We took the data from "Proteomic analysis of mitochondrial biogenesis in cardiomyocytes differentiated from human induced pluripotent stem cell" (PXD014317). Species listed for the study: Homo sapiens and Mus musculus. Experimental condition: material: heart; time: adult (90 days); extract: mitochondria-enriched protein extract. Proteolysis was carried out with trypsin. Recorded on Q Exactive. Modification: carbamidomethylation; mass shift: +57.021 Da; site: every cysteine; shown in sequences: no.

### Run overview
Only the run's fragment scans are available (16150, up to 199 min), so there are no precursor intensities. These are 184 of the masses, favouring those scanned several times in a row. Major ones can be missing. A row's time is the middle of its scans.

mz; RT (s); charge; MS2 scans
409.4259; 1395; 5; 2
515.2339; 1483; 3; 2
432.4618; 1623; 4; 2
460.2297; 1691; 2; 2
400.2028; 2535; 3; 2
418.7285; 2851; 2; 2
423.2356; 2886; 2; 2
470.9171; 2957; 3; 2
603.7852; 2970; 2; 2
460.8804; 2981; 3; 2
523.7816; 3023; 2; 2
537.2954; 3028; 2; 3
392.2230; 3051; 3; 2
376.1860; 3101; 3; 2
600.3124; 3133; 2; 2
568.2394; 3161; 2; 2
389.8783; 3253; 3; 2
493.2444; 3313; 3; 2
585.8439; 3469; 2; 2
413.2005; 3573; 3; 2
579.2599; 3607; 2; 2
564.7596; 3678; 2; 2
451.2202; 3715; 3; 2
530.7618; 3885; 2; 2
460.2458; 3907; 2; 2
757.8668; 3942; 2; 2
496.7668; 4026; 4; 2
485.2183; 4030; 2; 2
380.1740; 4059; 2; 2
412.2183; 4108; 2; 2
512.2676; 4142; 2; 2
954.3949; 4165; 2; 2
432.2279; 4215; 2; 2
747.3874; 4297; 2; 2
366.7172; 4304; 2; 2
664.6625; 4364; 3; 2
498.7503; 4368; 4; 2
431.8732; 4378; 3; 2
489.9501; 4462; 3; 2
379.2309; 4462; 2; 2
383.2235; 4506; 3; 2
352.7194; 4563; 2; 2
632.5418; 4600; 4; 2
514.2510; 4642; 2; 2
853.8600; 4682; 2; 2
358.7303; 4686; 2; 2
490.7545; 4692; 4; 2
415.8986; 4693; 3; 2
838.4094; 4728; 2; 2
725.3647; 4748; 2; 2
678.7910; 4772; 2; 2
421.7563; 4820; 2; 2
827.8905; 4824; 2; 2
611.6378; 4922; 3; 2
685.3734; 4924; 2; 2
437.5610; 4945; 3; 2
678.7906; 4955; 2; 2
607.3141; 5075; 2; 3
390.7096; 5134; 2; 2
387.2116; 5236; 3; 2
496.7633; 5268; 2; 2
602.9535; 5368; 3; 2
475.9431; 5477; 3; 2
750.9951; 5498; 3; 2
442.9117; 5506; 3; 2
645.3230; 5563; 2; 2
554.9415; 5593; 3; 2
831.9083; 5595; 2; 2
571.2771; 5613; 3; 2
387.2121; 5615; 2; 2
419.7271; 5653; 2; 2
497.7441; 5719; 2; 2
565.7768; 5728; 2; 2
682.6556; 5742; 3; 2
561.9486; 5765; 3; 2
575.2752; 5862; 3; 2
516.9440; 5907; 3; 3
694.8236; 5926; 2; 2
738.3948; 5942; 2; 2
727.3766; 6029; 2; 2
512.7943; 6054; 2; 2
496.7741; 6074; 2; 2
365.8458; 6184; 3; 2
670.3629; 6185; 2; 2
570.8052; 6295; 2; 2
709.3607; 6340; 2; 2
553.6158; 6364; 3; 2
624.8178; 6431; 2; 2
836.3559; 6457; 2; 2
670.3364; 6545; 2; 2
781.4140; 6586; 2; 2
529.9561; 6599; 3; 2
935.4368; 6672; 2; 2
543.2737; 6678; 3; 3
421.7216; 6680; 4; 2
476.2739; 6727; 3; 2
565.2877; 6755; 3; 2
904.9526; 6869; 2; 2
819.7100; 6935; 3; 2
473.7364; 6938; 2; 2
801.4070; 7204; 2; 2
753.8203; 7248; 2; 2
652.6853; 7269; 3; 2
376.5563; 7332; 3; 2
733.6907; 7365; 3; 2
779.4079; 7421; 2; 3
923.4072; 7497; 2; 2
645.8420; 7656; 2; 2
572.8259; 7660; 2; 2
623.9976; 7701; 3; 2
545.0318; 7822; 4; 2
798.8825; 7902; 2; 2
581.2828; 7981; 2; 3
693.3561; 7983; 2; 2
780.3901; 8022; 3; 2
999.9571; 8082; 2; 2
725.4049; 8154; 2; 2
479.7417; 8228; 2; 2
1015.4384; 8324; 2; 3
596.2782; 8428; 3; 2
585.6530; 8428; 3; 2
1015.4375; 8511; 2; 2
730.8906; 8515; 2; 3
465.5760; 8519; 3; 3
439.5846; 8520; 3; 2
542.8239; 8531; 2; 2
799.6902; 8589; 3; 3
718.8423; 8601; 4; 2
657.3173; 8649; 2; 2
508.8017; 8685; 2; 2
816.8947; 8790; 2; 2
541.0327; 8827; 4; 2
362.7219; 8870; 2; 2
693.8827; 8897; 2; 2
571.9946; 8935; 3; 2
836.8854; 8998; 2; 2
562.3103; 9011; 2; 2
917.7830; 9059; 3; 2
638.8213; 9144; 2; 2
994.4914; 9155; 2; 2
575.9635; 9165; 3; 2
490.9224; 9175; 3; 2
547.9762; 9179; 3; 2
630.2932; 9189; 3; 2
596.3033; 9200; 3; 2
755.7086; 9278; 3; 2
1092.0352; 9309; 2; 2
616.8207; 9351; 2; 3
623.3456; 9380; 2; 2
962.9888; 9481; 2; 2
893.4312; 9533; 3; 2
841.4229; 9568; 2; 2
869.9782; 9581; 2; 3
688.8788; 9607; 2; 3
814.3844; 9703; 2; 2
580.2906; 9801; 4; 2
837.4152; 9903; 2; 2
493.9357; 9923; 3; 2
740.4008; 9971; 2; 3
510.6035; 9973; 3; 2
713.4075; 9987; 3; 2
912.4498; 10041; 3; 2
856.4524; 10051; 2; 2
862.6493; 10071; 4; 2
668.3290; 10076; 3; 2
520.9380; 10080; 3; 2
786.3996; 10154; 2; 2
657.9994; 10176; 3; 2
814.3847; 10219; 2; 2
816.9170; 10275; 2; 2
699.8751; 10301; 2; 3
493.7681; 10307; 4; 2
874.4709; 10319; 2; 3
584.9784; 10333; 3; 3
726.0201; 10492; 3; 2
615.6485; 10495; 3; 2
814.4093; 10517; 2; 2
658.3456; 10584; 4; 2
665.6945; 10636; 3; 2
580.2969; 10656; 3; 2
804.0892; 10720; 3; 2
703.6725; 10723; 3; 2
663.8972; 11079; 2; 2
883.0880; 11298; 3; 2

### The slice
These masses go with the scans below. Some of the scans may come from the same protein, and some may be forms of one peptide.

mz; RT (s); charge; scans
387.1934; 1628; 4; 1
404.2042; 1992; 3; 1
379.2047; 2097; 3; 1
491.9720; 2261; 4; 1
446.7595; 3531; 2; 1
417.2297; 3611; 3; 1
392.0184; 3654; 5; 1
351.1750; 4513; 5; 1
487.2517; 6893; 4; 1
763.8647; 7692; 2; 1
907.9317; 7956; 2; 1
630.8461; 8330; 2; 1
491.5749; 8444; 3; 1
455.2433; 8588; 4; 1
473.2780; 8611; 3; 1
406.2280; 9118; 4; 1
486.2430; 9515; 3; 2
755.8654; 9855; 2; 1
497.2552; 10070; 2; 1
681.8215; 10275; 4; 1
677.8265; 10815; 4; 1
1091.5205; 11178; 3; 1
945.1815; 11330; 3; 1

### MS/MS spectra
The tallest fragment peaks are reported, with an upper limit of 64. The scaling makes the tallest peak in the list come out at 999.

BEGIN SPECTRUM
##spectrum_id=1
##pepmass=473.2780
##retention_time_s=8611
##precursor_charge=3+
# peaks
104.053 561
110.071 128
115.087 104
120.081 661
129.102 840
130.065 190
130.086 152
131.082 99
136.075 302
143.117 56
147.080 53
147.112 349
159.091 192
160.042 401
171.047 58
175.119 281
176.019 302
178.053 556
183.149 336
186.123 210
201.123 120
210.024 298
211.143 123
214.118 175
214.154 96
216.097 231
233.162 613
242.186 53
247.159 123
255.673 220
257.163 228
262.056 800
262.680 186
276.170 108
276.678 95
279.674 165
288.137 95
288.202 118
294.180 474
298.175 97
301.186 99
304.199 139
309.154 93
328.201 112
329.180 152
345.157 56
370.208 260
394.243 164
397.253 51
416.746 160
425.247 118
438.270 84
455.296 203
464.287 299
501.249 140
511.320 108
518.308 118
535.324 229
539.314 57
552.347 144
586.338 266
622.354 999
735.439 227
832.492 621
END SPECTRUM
Peak identities:
m/z 104.053: immonium M
m/z 120.081: immonium F
m/z 129.102: y1-H2O
m/z 130.086: y1-NH3
m/z 147.112: y1
m/z 216.097: int SAG
m/z 242.186: b2
m/z 276.170: y2-H2O
m/z 294.180: y2
m/z 298.175: int PLS
m/z 329.180: int LSAG
m/z 345.157: int NVM
m/z 416.746: y8²⁺
m/z 438.270: b4-NH3
m/z 455.296: b4
m/z 464.287: y4
m/z 535.324: y5
m/z 539.314: int PLSAGL
m/z 586.338: b5
m/z 622.354: y6
m/z 735.439: y7
m/z 832.492: y8
Potential peptides: {"IKNVMPLSAGLFK": 0.99}
From: Ryanodine receptor 2 (Ryr2, E9Q401)

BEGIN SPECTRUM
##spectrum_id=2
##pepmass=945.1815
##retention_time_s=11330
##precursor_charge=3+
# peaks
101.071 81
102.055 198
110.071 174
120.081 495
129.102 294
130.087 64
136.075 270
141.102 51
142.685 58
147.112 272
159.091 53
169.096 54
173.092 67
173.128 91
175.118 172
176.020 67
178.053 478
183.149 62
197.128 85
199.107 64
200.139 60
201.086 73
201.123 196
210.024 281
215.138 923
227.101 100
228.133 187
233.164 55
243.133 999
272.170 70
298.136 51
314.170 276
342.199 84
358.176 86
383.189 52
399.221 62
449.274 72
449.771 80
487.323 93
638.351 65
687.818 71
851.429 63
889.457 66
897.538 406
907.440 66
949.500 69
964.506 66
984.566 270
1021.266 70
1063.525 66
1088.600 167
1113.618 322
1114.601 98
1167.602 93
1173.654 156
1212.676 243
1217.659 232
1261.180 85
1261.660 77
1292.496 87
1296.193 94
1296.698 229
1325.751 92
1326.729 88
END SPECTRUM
Peak identities:
m/z 102.055: immonium E
m/z 110.071: immonium H
m/z 129.102: y1-H2O
m/z 130.087: y1-NH3
m/z 147.112: y1
m/z 173.092: int EA-CO
m/z 199.107: int PE-CO
m/z 200.139: int LN-CO
m/z 201.086: int EA
m/z 215.138: a2
m/z 227.101: int PE
m/z 228.133: int LN
m/z 243.133: b2
m/z 314.170: b3
m/z 342.199: int LEV
m/z 383.189: b4-H2O
m/z 449.274: y8²⁺
m/z 449.771: y8²⁺ 13C
m/z 487.323: y4
m/z 638.351: int PEALNI
m/z 897.538: y8
m/z 984.566: y9
m/z 1088.600: y19²⁺
m/z 1113.618: y10
m/z 1173.654: y21²⁺
m/z 1212.676: y11
m/z 1296.193: y24²⁺
m/z 1296.698: y24²⁺ 13C
m/z 1325.751: y12
Potential peptides: {"LEASSGILEVLHCVLVESPEALNIIK": 0.90}
From: Ryanodine receptor 2 (Ryr2, E9Q401)

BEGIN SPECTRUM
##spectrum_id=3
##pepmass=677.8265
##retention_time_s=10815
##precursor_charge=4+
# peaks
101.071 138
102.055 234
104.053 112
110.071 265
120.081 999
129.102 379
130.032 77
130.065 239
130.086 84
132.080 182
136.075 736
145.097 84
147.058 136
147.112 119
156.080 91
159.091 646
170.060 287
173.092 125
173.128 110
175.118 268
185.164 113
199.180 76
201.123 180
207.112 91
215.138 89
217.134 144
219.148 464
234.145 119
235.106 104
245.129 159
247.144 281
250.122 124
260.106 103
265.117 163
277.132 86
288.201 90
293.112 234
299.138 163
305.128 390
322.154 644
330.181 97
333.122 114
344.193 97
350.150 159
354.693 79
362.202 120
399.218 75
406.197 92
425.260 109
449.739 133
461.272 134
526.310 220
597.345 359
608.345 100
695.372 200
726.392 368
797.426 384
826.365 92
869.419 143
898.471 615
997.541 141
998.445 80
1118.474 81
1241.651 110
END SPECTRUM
Peak identities:
m/z 102.055: immonium E
m/z 104.053: immonium M
m/z 110.071: immonium H
m/z 120.081: immonium F
m/z 136.075: immonium Y
m/z 145.097: int TA-CO
m/z 159.091: immonium W
m/z 173.092: int TA
m/z 173.128: int VT-CO
m/z 175.118: y1
m/z 201.123: int VT
m/z 219.148: int FV-CO
m/z 245.129: int LM
m/z 247.144: int FV
m/z 265.117: int YE-CO
m/z 288.201: y2
m/z 293.112: int YE
m/z 322.154: a2
m/z 344.193: int PFV
m/z 350.150: b2
m/z 354.693: y6-H2O²⁺
m/z 399.218: y7²⁺
m/z 406.197: int YEL
m/z 425.260: y3
m/z 449.739: y8²⁺
m/z 526.310: y4
m/z 597.345: y5
m/z 726.392: y6
m/z 797.426: y7
m/z 898.471: y8
m/z 997.541: y9
m/z 1241.651: y11
Potential peptides: {"WYYELMVDHTEPFVTAEATHLR": 0.99}
From: Ryanodine receptor 2 (Ryr2, E9Q401)

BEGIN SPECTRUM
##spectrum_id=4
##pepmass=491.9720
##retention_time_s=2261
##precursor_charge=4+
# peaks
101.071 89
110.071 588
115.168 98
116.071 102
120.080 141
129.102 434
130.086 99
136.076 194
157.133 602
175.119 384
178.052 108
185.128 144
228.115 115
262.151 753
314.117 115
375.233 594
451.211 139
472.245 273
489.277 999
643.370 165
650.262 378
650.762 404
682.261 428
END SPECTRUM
Peak identities:
m/z 110.071: immonium H
m/z 157.133: a2
m/z 175.119: y1
m/z 185.128: b2
m/z 262.151: y2
m/z 375.233: y3
m/z 451.211: b4-H2O
m/z 489.277: y4
m/z 682.261: b12²⁺
Potential peptides: {"AIM(+15.99)HHEGHM(+15.99)DDGLNLSR": 0.90}
From: Ryanodine receptor 2 (Ryr2, E9Q401)

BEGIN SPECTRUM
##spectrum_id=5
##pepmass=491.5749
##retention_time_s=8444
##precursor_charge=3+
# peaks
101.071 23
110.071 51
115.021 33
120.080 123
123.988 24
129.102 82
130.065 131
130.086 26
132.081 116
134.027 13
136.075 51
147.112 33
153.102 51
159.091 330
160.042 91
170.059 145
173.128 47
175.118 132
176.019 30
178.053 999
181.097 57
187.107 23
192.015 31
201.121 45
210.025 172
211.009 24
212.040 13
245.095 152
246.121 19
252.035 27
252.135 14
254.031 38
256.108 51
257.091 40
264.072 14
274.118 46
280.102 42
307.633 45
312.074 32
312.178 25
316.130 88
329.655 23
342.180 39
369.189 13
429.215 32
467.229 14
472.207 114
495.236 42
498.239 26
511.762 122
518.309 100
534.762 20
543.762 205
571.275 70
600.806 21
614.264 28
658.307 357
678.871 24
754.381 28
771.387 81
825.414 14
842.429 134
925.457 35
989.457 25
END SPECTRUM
Peak identities:
m/z 110.071: immonium H
m/z 159.091: immonium W
m/z 175.118: y1
m/z 246.121: a2
m/z 256.108: b2-H2O
m/z 274.118: b2
m/z 312.178: y2
m/z 316.130: int PM(+15.99)A
m/z 329.655: y5²⁺
m/z 369.189: b3-H2O
m/z 429.215: int LPM(+15.99)A
m/z 472.207: y3
m/z 495.236: y8²⁺
m/z 511.762: y9-CH4SO²⁺
m/z 534.762: y9-H2O²⁺
m/z 543.762: y9²⁺
m/z 571.275: y4
m/z 658.307: y5
m/z 771.387: y6
m/z 842.429: y7
m/z 989.457: y8
Potential peptides: {"WSLPM(+15.99)ALSVCHR": 0.99}
From: Succinate dehydrogenase cytochrome b560 subunit, mitochondrial (Sdhc, Q9CZB0)

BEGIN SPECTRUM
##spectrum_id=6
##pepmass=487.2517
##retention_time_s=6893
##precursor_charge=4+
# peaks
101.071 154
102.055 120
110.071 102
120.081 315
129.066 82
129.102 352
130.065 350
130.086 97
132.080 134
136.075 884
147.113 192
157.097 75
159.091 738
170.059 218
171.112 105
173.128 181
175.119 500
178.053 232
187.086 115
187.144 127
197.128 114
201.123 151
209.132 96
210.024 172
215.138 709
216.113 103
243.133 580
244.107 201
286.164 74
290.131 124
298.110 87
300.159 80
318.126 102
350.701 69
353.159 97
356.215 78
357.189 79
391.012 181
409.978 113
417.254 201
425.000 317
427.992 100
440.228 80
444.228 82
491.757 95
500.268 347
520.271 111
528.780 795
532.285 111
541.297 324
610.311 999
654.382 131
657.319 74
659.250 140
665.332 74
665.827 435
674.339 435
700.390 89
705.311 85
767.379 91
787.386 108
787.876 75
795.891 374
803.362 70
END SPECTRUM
Peak identities:
m/z 101.071: immonium Q
m/z 102.055: immonium E
m/z 136.075: immonium Y
m/z 159.091: immonium W
m/z 171.112: int LG
m/z 175.119: y1
m/z 197.128: int PV
m/z 209.132: y3²⁺
m/z 215.138: a2
m/z 216.113: int GW-CO
m/z 243.133: b2
m/z 244.107: int GW
m/z 356.215: b3
m/z 357.189: int LGW
m/z 417.254: y3
m/z 491.757: y8-NH3²⁺
m/z 500.268: y8²⁺
m/z 520.271: y9-NH3²⁺
m/z 528.780: y9²⁺
m/z 532.285: y4
m/z 610.311: y10²⁺
m/z 665.332: y11-H2O²⁺
m/z 665.827: y11-NH3²⁺
m/z 674.339: y11²⁺
m/z 767.379: y12²⁺
m/z 795.891: y13²⁺
Potential peptides: {"IELGWQYGPVRDDNKR": 0.99}
From: Ryanodine receptor 2 (Ryr2, E9Q401)

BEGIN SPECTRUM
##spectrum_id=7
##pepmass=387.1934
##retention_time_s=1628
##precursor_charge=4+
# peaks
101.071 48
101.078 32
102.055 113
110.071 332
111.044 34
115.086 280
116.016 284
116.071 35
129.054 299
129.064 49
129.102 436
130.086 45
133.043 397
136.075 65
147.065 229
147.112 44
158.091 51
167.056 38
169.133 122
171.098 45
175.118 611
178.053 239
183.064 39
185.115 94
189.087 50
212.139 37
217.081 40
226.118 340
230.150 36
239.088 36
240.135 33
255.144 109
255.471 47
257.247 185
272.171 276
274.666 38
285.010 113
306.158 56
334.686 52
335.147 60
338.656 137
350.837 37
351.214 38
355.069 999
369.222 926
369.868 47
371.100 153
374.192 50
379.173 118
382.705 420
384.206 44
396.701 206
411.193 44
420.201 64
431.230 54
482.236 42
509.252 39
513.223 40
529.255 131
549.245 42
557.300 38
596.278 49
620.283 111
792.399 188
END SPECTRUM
Peak identities:
m/z 101.071: immonium Q
m/z 102.055: immonium E
m/z 110.071: immonium H
m/z 133.043: immonium C(cam)
m/z 158.091: y1-NH3
m/z 175.118: y1
m/z 185.115: y3²⁺
m/z 189.087: a2
m/z 217.081: b2
m/z 255.144: y2-NH3
m/z 272.171: y2
m/z 338.656: b6-NH3²⁺
m/z 351.214: y3-H2O
m/z 369.222: y3
m/z 396.701: b7²⁺
m/z 482.236: b4
m/z 509.252: b9²⁺
m/z 529.255: y4
m/z 596.278: b5
m/z 792.399: b7
Potential peptides: {"SEHKNPVPQCPPR": 0.99}
From: Ryanodine receptor 2 (Ryr2, E9Q401)

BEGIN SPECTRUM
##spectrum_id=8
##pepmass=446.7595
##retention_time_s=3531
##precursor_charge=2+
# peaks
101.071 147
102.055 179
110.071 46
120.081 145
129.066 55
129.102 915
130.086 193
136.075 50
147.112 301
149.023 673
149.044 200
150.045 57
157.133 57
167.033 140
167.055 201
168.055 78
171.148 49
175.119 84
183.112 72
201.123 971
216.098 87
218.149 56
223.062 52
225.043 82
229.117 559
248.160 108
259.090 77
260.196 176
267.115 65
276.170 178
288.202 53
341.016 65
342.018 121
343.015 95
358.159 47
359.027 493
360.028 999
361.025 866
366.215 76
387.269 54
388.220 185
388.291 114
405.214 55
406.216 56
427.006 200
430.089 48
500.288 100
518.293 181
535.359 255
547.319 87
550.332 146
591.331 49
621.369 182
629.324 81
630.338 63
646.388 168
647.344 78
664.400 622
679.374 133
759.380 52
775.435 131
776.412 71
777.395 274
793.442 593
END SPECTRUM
Peak identities:
m/z 102.055: immonium E
m/z 120.081: immonium F
m/z 129.102: y1-H2O
m/z 130.086: y1-NH3
m/z 147.112: y1
m/z 201.123: a2
m/z 229.117: b2
m/z 260.196: y2
m/z 358.159: b3
m/z 388.220: y6-H2O²⁺
m/z 388.291: y3
m/z 405.214: int EFK
m/z 518.293: int EFKL
m/z 535.359: y4
m/z 646.388: y5-H2O
m/z 664.400: y5
m/z 775.435: y6-H2O
m/z 776.412: y6-NH3
m/z 793.442: y6
Potential peptides: {"VEEFKLK": 0.99}
From: Isocitrate dehydrogenase [NADP], mitochondrial (Idh2, P54071) (or a close relative)

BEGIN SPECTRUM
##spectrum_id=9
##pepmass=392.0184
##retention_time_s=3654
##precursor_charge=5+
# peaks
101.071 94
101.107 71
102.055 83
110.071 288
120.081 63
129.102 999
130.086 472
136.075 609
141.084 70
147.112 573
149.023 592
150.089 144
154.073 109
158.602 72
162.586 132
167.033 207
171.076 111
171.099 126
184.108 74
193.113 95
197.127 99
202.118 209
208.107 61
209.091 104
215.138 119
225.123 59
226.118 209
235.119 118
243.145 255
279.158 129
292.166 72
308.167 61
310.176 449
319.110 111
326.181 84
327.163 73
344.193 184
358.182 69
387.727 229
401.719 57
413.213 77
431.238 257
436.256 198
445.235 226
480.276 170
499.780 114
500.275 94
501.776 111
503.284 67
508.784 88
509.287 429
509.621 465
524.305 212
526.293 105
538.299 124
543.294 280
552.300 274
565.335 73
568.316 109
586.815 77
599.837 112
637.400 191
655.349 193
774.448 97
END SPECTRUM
Peak identities:
m/z 101.107: a1
m/z 110.071: immonium H
m/z 129.102: y1-H2O
m/z 130.086: y1-NH3
m/z 136.075: immonium Y
m/z 147.112: y1
m/z 197.127: int LT-H2O
m/z 215.138: int LT
m/z 226.118: b2-NH3
m/z 235.119: int PH
m/z 243.145: b2
m/z 292.166: y2-H2O
m/z 310.176: y2
m/z 326.181: b3-H2O
m/z 327.163: b3-NH3
m/z 344.193: b3
m/z 358.182: int SNR
m/z 387.727: y6²⁺
m/z 413.213: b4-H2O
m/z 436.256: y7²⁺
m/z 480.276: y12³⁺
m/z 499.780: b9²⁺
m/z 509.287: y13³⁺
m/z 509.621: y13³⁺ 13C
m/z 524.305: y4
m/z 538.299: y14³⁺
m/z 543.294: b10²⁺
m/z 637.400: y5
m/z 774.448: y6
Potential peptides: {"KNTSSNRPLSPHLTIYK": 0.99}
From: Succinate dehydrogenase cytochrome b560 subunit, mitochondrial (Sdhc, Q9CZB0)

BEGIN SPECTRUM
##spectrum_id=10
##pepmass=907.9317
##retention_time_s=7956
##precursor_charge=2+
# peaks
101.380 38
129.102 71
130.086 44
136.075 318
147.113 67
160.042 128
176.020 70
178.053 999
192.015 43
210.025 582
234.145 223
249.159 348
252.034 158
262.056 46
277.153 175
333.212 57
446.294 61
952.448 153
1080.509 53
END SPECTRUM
Peak identities:
m/z 129.102: y1-H2O
m/z 130.086: y1-NH3
m/z 136.075: immonium Y
m/z 147.113: y1
m/z 234.145: y2
m/z 249.159: a2
m/z 277.153: b2
m/z 333.212: y3
m/z 446.294: y4
m/z 952.448: y8
m/z 1080.509: y9
Potential peptides: {"YLAGCGLQSCQMLVSK": 0.90}
From: Ryanodine receptor 2 (Ryr2, E9Q401)

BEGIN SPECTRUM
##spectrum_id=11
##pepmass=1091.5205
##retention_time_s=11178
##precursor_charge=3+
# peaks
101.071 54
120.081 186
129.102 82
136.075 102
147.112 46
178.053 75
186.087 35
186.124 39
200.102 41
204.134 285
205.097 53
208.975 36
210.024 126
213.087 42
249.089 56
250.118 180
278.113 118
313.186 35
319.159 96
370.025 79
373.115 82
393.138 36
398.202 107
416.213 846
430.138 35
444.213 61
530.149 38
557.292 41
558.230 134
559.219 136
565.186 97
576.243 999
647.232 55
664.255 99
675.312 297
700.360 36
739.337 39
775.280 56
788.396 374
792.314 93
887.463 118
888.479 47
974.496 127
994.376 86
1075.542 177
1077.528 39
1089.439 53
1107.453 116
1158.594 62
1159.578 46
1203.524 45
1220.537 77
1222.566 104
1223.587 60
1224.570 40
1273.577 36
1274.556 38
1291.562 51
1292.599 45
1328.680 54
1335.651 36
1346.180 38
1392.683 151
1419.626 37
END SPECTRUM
Peak identities:
m/z 101.071: immonium Q
m/z 120.081: immonium F
m/z 129.102: y1-H2O
m/z 136.075: immonium Y
m/z 147.112: y1
m/z 186.087: int QG
m/z 186.124: y2-H2O
m/z 200.102: int AQ
m/z 204.134: y2
m/z 205.097: int GF
m/z 213.087: int PD
m/z 249.089: int M(+15.99)T
m/z 250.118: a2
m/z 278.113: b2
m/z 313.186: int LAQ
m/z 319.159: y3
m/z 373.115: int CPD
m/z 393.138: b3
m/z 398.202: y4-H2O
m/z 416.213: y4
m/z 430.138: int CPDG
m/z 558.230: y5-H2O
m/z 559.219: y5-NH3
m/z 565.186: b5
m/z 576.243: y5
m/z 647.232: b6-NH3
m/z 664.255: b6
m/z 675.312: y6
m/z 775.280: b7-NH3
m/z 788.396: y7
m/z 792.314: b7
m/z 887.463: y8
m/z 974.496: y9
m/z 994.376: b9
m/z 1075.542: y10
m/z 1089.439: b10-H2O
m/z 1107.453: b10
m/z 1203.524: b11-NH3
m/z 1220.537: b11
m/z 1222.566: y11
m/z 1273.577: b12-H2O
m/z 1274.556: b12-NH3
m/z 1328.680: y13-CH4SO
m/z 1335.651: y12
m/z 1346.180: y26-NH3²⁺
m/z 1392.683: y13
m/z 1419.626: b13
Potential peptides: {"NYDGDVQSDILAQGFGSLGLM(+15.99)TSVLVCPDGK": 0.99}
From: Isocitrate dehydrogenase [NADP], mitochondrial (Idh2, P54071)

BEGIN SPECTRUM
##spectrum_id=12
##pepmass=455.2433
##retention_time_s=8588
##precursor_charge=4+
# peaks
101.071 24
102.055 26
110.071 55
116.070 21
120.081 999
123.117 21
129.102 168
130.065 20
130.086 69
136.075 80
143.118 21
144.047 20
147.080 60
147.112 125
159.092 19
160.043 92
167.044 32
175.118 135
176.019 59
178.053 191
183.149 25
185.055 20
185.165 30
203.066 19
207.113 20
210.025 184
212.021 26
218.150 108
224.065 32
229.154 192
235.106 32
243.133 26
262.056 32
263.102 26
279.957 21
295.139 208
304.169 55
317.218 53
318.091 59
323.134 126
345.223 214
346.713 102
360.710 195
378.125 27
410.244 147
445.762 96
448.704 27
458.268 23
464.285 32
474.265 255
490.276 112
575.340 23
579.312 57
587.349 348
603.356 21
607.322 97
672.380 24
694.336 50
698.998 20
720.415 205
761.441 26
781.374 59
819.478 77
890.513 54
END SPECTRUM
Peak identities:
m/z 102.055: immonium E
m/z 110.071: immonium H
m/z 120.081: immonium F
m/z 129.102: y1-H2O
m/z 130.086: y1-NH3
m/z 147.112: y1
m/z 185.055: int SD-H2O
m/z 203.066: int SD
m/z 207.113: int FS-CO
m/z 218.150: y2
m/z 235.106: int FS
m/z 243.133: int IE
m/z 263.102: int DF
m/z 304.169: b5²⁺
m/z 317.218: y3
m/z 318.091: int SDD
m/z 360.710: b6²⁺
m/z 410.244: b7²⁺
m/z 445.762: b8²⁺
m/z 464.285: y4
m/z 579.312: y5
m/z 607.322: b5
m/z 694.336: y6
m/z 720.415: b6
m/z 781.374: y7
m/z 819.478: b7
m/z 890.513: b8
Potential peptides: {"HRIEAIVAFSDDFVAK": 0.99}
From: Ryanodine receptor 2 (Ryr2, E9Q401)

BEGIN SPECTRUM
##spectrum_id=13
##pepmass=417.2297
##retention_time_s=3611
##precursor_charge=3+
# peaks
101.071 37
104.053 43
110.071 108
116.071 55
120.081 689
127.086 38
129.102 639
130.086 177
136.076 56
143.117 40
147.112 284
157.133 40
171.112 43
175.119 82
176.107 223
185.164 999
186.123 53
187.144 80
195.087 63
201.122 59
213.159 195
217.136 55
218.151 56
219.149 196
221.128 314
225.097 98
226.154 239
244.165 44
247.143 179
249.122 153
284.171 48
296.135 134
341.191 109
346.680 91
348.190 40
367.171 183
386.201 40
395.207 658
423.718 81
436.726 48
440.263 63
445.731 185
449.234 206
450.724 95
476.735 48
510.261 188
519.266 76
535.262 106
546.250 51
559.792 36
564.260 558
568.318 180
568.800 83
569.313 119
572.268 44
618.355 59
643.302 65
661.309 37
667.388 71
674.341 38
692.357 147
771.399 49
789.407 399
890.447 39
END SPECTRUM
Peak identities:
m/z 120.081: immonium F
m/z 129.102: y1-H2O
m/z 130.086: y1-NH3
m/z 147.112: y1
m/z 185.164: a2
m/z 201.122: y2-NH3
m/z 213.159: b2
m/z 218.151: y2
m/z 219.149: int VF-CO
m/z 221.128: int FT-CO
m/z 226.154: int PK
m/z 247.143: int VF
m/z 249.122: int FT
m/z 346.680: y7²⁺
m/z 348.190: int VFT
m/z 386.201: y8-H2O²⁺
m/z 395.207: y8²⁺
m/z 436.726: y9-H2O²⁺
m/z 445.731: y9²⁺
m/z 449.234: y5
m/z 510.261: y10-H2O²⁺
m/z 519.266: y10²⁺
m/z 546.250: y6-H2O
m/z 559.792: y11-H2O²⁺
m/z 564.260: y6
m/z 568.800: y11²⁺
m/z 572.268: int PKDGSS
m/z 674.341: y7-H2O
m/z 692.357: y7
m/z 771.399: y8-H2O
m/z 789.407: y8
m/z 890.447: y9
Potential peptides: {"LVFTPKDGSSAK": 0.99}
From: Isocitrate dehydrogenase [NADP], mitochondrial (Idh2, P54071)

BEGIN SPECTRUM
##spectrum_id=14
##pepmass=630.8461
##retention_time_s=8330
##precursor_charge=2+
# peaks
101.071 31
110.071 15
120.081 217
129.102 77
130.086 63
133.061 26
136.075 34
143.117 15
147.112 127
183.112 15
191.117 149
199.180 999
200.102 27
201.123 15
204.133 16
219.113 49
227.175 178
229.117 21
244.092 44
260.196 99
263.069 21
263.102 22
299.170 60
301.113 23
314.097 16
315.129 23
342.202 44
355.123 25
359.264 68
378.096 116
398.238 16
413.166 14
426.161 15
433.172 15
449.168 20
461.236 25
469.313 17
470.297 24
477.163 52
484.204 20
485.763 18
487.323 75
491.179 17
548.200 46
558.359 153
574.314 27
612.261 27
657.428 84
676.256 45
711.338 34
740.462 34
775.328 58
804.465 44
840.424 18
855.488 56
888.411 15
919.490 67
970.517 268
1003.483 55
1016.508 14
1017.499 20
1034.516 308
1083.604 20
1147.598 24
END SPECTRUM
Peak identities:
m/z 101.071: immonium Q
m/z 129.102: y1-H2O
m/z 130.086: y1-NH3
m/z 147.112: y1
m/z 199.180: a2
m/z 200.102: int AQ
m/z 201.123: int ID-CO
m/z 227.175: b2
m/z 229.117: int ID
m/z 260.196: y2
m/z 263.069: int DM(+15.99)
m/z 299.170: int VAQ
m/z 342.202: b3
m/z 359.264: y3
m/z 378.096: int DDM(+15.99)
m/z 398.238: int VAQV
m/z 433.172: int DM(+15.99)VA
m/z 469.313: y4-H2O
m/z 470.297: y4-NH3
m/z 477.163: int DDM(+15.99)V
m/z 487.323: y4
m/z 491.179: int IDDM(+15.99)
m/z 558.359: y5
m/z 657.428: y6
m/z 740.462: y7-CH4SO
m/z 804.465: y7
m/z 855.488: y8-CH4SO
m/z 919.490: y8
m/z 970.517: y9-CH4SO
m/z 1016.508: y9-H2O
m/z 1017.499: y9-NH3
m/z 1034.516: y9
m/z 1083.604: y10-CH4SO
m/z 1147.598: y10
Potential peptides: {"LIDDM(+15.99)VAQVLK": 0.99}
From: Isocitrate dehydrogenase [NADP], mitochondrial (Idh2, P54071)

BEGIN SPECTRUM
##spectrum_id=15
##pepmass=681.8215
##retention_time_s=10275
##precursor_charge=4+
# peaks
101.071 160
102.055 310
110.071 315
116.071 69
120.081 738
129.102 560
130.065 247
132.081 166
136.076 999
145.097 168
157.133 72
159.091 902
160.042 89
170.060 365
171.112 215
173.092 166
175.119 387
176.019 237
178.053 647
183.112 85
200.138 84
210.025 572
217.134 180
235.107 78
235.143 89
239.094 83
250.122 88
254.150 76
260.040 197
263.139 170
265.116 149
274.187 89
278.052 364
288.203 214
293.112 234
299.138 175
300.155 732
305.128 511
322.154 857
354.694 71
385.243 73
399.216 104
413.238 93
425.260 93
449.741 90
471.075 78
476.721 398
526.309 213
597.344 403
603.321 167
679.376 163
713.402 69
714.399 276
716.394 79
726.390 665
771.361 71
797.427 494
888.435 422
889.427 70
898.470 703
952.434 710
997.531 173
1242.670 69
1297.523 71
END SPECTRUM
Compared with scan 3, the neutral mass is about 15.98 Da heavier. Recurring here: scan 3's y4, y5, y6, y7, y7²⁺, y8, y8²⁺ and y9.
Peak identities:
m/z 102.055: immonium E
m/z 110.071: immonium H
m/z 120.081: immonium F
m/z 136.076: immonium Y
m/z 145.097: int TA-CO
m/z 159.091: immonium W
m/z 173.092: int TA
m/z 175.119: y1
m/z 265.116: int YE-CO
m/z 288.203: y2
m/z 293.112: int YE
m/z 322.154: a2
m/z 354.694: y6-H2O²⁺
m/z 399.216: y7²⁺
m/z 425.260: y3
m/z 449.741: y8²⁺
m/z 526.309: y4
m/z 597.344: y5
m/z 726.390: y6
m/z 797.427: y7
m/z 898.470: y8
m/z 997.531: y9
Potential peptides: {"WYYELM(+15.99)VDHTEPFVTAEATHLR": 0.90}
From: Ryanodine receptor 2 (Ryr2, E9Q401)

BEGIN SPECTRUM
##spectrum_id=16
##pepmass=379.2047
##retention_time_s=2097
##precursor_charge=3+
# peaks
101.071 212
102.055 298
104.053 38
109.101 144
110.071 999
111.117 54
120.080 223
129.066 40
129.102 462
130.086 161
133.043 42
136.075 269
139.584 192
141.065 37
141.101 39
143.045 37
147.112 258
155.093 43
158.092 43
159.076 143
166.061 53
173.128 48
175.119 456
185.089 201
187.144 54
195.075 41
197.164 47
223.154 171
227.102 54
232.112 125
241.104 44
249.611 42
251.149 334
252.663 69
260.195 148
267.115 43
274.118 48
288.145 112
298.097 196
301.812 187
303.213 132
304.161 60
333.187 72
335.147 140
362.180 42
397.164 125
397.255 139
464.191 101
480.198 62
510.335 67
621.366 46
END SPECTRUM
Peak identities:
m/z 101.071: immonium Q
m/z 110.071: immonium H
m/z 129.102: y1-H2O
m/z 130.086: y1-NH3
m/z 133.043: immonium C(cam)
m/z 147.112: y1
m/z 249.611: b4²⁺
m/z 260.195: y2
m/z 298.097: b2
m/z 397.164: b3
m/z 397.255: y3
m/z 480.198: b4-H2O
m/z 510.335: y4
m/z 621.366: y5-NH3
Potential peptides: {"HCVTQIHLK": 0.99}
From: Renalase (Rnls, A7RDN6)

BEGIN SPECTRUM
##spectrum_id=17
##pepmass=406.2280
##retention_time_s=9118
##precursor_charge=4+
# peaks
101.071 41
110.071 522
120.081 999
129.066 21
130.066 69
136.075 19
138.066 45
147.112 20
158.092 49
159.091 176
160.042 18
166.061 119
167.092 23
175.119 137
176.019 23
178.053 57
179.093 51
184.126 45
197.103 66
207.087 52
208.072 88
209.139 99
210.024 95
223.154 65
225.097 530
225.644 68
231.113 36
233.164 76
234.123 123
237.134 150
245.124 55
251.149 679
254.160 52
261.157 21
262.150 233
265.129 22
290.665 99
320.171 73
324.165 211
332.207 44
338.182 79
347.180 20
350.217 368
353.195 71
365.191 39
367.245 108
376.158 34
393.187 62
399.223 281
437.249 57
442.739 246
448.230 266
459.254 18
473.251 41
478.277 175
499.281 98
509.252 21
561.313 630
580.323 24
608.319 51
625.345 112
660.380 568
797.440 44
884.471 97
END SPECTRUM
Peak identities:
m/z 101.071: immonium Q
m/z 110.071: immonium H
m/z 120.081: immonium F
m/z 158.092: y1-NH3
m/z 159.091: immonium W
m/z 175.119: y1
m/z 197.103: int SH-CO
m/z 207.087: int SH-H2O
m/z 209.139: int HV-CO
m/z 223.154: a2
m/z 225.097: int SH
m/z 233.164: int FL-CO
m/z 237.134: int HV
m/z 245.124: y2-NH3
m/z 251.149: b2
m/z 261.157: int FL
m/z 262.150: y2
m/z 320.171: int LSH-H2O
m/z 324.165: int SHV
m/z 332.207: b3-H2O
m/z 338.182: int LSH
m/z 350.217: b3
m/z 365.191: int HVQ
m/z 399.223: y6²⁺
m/z 437.249: int LSHV
m/z 442.739: y7²⁺
m/z 448.230: y3
m/z 473.251: b8-NH3²⁺
m/z 478.277: b4
m/z 499.281: y8²⁺
m/z 561.313: y4
m/z 608.319: b5-NH3
m/z 625.345: b5
m/z 660.380: y5
m/z 797.440: y6
m/z 884.471: y7
Potential peptides: {"LHVQFLSHVLWSR": 0.99}
From: Ryanodine receptor 2 (Ryr2, E9Q401)

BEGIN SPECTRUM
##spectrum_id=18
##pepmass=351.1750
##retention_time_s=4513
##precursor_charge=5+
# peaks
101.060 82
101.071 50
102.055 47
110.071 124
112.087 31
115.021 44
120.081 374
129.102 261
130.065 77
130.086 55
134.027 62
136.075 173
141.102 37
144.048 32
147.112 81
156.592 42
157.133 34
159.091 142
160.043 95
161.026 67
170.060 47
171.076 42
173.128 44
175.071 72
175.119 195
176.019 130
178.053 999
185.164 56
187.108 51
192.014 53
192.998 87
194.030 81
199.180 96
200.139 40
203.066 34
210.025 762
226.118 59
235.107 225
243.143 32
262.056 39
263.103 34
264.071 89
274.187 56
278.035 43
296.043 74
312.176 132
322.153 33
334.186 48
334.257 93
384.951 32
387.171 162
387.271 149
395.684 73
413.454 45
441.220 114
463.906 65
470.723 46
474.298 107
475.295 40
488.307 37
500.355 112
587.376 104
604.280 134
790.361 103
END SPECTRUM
Peak identities:
m/z 102.055: immonium E
m/z 110.071: immonium H
m/z 112.087: immonium R-NH3
m/z 120.081: immonium F
m/z 136.075: immonium Y
m/z 156.592: y2²⁺
m/z 159.091: immonium W
m/z 175.119: y1
m/z 312.176: y2
m/z 387.171: y5-NH3²⁺
m/z 395.684: y5²⁺
m/z 441.220: y3
m/z 604.280: y4
m/z 790.361: y5
Potential peptides: {"TDFDKNKIWYEHR": 0.90}
From: Isocitrate dehydrogenase [NADP], mitochondrial (Idh2, P54071)

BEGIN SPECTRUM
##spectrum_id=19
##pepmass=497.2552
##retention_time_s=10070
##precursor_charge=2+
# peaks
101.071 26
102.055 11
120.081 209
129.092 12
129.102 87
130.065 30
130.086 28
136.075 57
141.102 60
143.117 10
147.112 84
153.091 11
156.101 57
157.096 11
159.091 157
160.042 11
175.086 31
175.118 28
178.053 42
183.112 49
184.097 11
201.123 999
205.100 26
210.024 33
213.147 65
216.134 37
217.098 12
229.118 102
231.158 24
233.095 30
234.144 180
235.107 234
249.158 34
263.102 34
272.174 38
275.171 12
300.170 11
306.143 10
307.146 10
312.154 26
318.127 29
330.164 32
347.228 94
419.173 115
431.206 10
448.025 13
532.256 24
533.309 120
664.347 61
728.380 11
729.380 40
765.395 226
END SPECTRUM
Peak identities:
m/z 129.102: y1-H2O
m/z 130.086: y1-NH3
m/z 147.112: y1
m/z 159.091: immonium W
m/z 201.123: a2
m/z 205.100: int TM-CO
m/z 216.134: y2-H2O
m/z 229.118: b2
m/z 233.095: int TM
m/z 234.144: y2
m/z 272.174: int WL-CO
m/z 300.170: int WL
m/z 312.154: b3-H2O
m/z 318.127: int MW
m/z 330.164: b3
m/z 347.228: y3
m/z 419.173: int TMW
m/z 532.256: int ITMW
m/z 533.309: y4
m/z 664.347: y5
m/z 765.395: y6
Potential peptides: {"DITMWLSK": 0.99}
From: Ryanodine receptor 2 (Ryr2, E9Q401)

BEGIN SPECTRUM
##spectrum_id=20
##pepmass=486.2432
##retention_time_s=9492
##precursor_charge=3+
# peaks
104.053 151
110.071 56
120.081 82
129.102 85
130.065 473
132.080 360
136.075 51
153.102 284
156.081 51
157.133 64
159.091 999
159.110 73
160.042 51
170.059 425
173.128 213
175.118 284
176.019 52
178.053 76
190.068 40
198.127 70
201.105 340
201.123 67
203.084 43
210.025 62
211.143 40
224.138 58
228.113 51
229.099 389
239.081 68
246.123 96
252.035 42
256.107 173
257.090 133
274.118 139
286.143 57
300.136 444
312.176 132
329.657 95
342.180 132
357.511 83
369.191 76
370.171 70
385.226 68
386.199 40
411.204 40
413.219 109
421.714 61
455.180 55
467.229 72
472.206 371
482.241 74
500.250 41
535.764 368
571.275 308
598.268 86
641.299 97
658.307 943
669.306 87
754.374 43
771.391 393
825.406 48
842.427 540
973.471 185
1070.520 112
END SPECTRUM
Compared with scan 5, the neutral mass is about 16.00 Da lighter. Recurring here: that scan's y1, y2, y3, y4, y5, y5²⁺, y6 and y7. Moved by the same mass, divided by the ion's charge: that scan's y8 to 973.471, y9²⁺ to 535.764.
Peak identities:
m/z 104.053: immonium M
m/z 110.071: immonium H
m/z 159.091: immonium W
m/z 173.128: int SL-CO
m/z 175.118: y1
m/z 201.105: int PM-CO
m/z 201.123: int SL
m/z 203.084: int MA
m/z 211.143: int LP
m/z 229.099: int PM
m/z 246.123: a2
m/z 256.107: b2-H2O
m/z 274.118: b2
m/z 286.143: y4²⁺
m/z 300.136: int PMA
m/z 312.176: y2
m/z 329.657: y5²⁺
m/z 357.511: y9³⁺
m/z 369.191: b3-H2O
m/z 386.199: y6²⁺
m/z 413.219: int LPMA
m/z 421.714: y7²⁺
m/z 455.180: y3-NH3
m/z 472.206: y3
m/z 500.250: int PMALS
m/z 535.764: y9²⁺
m/z 571.275: y4
m/z 658.307: y5
m/z 771.391: y6
m/z 825.406: y7-NH3
m/z 842.427: y7
m/z 973.471: y8
m/z 1070.520: y9
Potential peptides: {"WSLPMALSVCHR": 0.99}
From: Succinate dehydrogenase cytochrome b560 subunit, mitochondrial (Sdhc, Q9CZB0)

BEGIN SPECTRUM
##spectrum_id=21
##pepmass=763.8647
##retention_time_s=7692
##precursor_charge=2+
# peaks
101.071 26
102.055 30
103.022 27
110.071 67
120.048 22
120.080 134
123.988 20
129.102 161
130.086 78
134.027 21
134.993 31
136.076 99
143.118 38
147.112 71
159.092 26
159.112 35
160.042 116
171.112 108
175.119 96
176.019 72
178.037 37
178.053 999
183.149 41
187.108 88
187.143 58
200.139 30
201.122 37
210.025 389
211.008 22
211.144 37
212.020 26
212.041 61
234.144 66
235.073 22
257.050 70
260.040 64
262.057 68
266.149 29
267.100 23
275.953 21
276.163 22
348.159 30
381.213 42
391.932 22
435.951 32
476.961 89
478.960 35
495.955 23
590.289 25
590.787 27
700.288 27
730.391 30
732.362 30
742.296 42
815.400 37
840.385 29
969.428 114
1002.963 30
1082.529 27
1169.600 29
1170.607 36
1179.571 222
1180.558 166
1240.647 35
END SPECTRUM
Peak identities:
m/z 102.055: immonium E
m/z 120.080: immonium F
m/z 129.102: y1-H2O
m/z 130.086: y1-NH3
m/z 147.112: y1
m/z 201.122: b2
m/z 234.144: y2
m/z 348.159: b3
m/z 381.213: y3
m/z 590.289: y10²⁺
m/z 590.787: y10²⁺ 13C
m/z 840.385: y7
m/z 969.428: y8
m/z 1082.529: y9
m/z 1179.571: y10
Potential peptides: {"LSM(+15.99)PIECAEVFSK": 0.99}
From: Ryanodine receptor 2 (Ryr2, E9Q401)

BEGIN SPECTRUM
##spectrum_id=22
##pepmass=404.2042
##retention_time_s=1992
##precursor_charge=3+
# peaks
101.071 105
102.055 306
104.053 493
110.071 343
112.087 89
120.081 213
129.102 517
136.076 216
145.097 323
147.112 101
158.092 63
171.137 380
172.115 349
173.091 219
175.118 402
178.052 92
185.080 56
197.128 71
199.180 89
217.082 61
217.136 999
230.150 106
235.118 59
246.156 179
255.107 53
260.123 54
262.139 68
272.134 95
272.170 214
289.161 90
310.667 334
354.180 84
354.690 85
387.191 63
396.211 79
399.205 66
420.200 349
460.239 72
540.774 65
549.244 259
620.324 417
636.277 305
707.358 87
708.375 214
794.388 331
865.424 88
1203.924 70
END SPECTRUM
Peak identities:
m/z 104.053: immonium M
m/z 110.071: immonium H
m/z 112.087: immonium R-NH3
m/z 145.097: int TA-CO
m/z 158.092: y1-NH3
m/z 173.091: int TA
m/z 175.118: y1
m/z 217.136: a2
m/z 235.118: int PH
m/z 260.123: int TAS
m/z 262.139: y4²⁺
m/z 272.170: y2
m/z 310.667: y5²⁺
m/z 354.180: y6²⁺
m/z 399.205: b4-H2O
m/z 620.324: y5
m/z 707.358: y6
m/z 794.388: y7
m/z 865.424: y8
Potential peptides: {"MITASSPHNPR": 0.99}
From: Renalase (Rnls, A7RDN6)

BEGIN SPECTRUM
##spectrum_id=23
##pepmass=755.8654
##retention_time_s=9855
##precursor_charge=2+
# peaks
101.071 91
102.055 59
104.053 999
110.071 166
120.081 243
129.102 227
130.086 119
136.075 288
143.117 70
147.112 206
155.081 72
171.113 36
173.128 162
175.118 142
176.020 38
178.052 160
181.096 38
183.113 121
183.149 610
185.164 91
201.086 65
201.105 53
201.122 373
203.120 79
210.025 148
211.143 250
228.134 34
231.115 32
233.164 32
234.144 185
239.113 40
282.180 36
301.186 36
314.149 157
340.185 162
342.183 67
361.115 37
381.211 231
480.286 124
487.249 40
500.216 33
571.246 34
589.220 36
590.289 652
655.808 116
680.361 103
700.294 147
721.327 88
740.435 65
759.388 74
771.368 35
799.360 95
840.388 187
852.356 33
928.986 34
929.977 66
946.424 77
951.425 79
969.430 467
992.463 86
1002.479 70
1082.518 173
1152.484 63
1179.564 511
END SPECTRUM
Against scan 21, the neutral mass is about 16.00 Da lighter. The peaks in common include that scan's y1, y2, y3, y7, y8, y9, y10 and y10²⁺.
Peak identities:
m/z 102.055: immonium E
m/z 104.053: immonium M
m/z 120.081: immonium F
m/z 129.102: y1-H2O
m/z 130.086: y1-NH3
m/z 147.112: y1
m/z 173.128: a2
m/z 183.113: b2-H2O
m/z 183.149: int PI-CO
m/z 201.086: int AE
m/z 201.122: b2
m/z 211.143: int PI
m/z 234.144: y2
m/z 314.149: b3-H2O
m/z 340.185: int PIE
m/z 342.183: int MPI
m/z 361.115: int ECA
m/z 381.211: y3
m/z 480.286: y4
m/z 500.216: int PIEC
m/z 590.289: y10²⁺
m/z 655.808: y11²⁺
m/z 680.361: y6
m/z 700.294: int PIECAE
m/z 840.388: y7
m/z 951.425: y8-H2O
m/z 969.430: y8
m/z 1082.518: y9
m/z 1179.564: y10
Potential peptides: {"LSMPIECAEVFSK": 0.99}
From: Ryanodine receptor 2 (Ryr2, E9Q401)

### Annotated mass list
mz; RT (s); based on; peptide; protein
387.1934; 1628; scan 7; SEHKNPVPQCPPR; Ryr2
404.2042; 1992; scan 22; MITASSPHNPR; Rnls
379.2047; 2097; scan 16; HCVTQIHLK; Rnls
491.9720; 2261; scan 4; AIM(+15.99)HHEGHM(+15.99)DDGLNLSR; Ryr2
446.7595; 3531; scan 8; VEEFKLK; Idh2 (or a close relative)
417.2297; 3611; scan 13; LVFTPKDGSSAK; Idh2
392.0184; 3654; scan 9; KNTSSNRPLSPHLTIYK; Sdhc
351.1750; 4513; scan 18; TDFDKNKIWYEHR; Idh2
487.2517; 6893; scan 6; IELGWQYGPVRDDNKR; Ryr2
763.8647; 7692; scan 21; LSM(+15.99)PIECAEVFSK; Ryr2
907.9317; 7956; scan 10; YLAGCGLQSCQMLVSK; Ryr2
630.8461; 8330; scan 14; LIDDM(+15.99)VAQVLK; Idh2
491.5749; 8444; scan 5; WSLPM(+15.99)ALSVCHR; Sdhc
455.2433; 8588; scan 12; HRIEAIVAFSDDFVAK; Ryr2
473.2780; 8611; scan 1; IKNVMPLSAGLFK; Ryr2
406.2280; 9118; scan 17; LHVQFLSHVLWSR; Ryr2
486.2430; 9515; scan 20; WSLPMALSVCHR; Sdhc
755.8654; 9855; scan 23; LSMPIECAEVFSK; Ryr2
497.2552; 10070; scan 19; DITMWLSK; Ryr2
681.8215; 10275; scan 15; WYYELM(+15.99)VDHTEPFVTAEATHLR; Ryr2
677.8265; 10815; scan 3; WYYELMVDHTEPFVTAEATHLR; Ryr2
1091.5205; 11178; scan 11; NYDGDVQSDILAQGFGSLGLM(+15.99)TSVLVCPDGK; Idh2
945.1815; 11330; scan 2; LEASSGILEVLHCVLVESPEALNIIK; Ryr2

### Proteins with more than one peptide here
- Scans 1, 2, 3, 4, 6, 7, 10, 12, 15, 17, 19, 21 and 23: 11 peptides of Ryanodine receptor 2 (Ryr2, E9Q401). These scans cover residues 391-407, 565-590, 673-694, 898-913, 1246-1253, 1304-1316, 1561-1599, 1919-1934 and 2267-2282 of its 4966 residues.
- Scans 5, 9 and 20: 2 peptides of Succinate dehydrogenase cytochrome b560 subunit, mitochondrial (Sdhc, Q9CZB0). These scans cover residues 44-72 of its 169 residues.
- Scans 8, 11, 13, 14 and 18: 5 peptides of Isocitrate dehydrogenase [NADP], mitochondrial (Idh2, P54071). These scans cover residues 123-129, 194-205, 276-299 and 310-340 of its 452 residues. 1 of the peptides could also come from a close relative.
- Scans 16 and 22: 2 peptides of Renalase (Rnls, A7RDN6). These scans cover residues 43-53 and 130-138 of its 342 residues.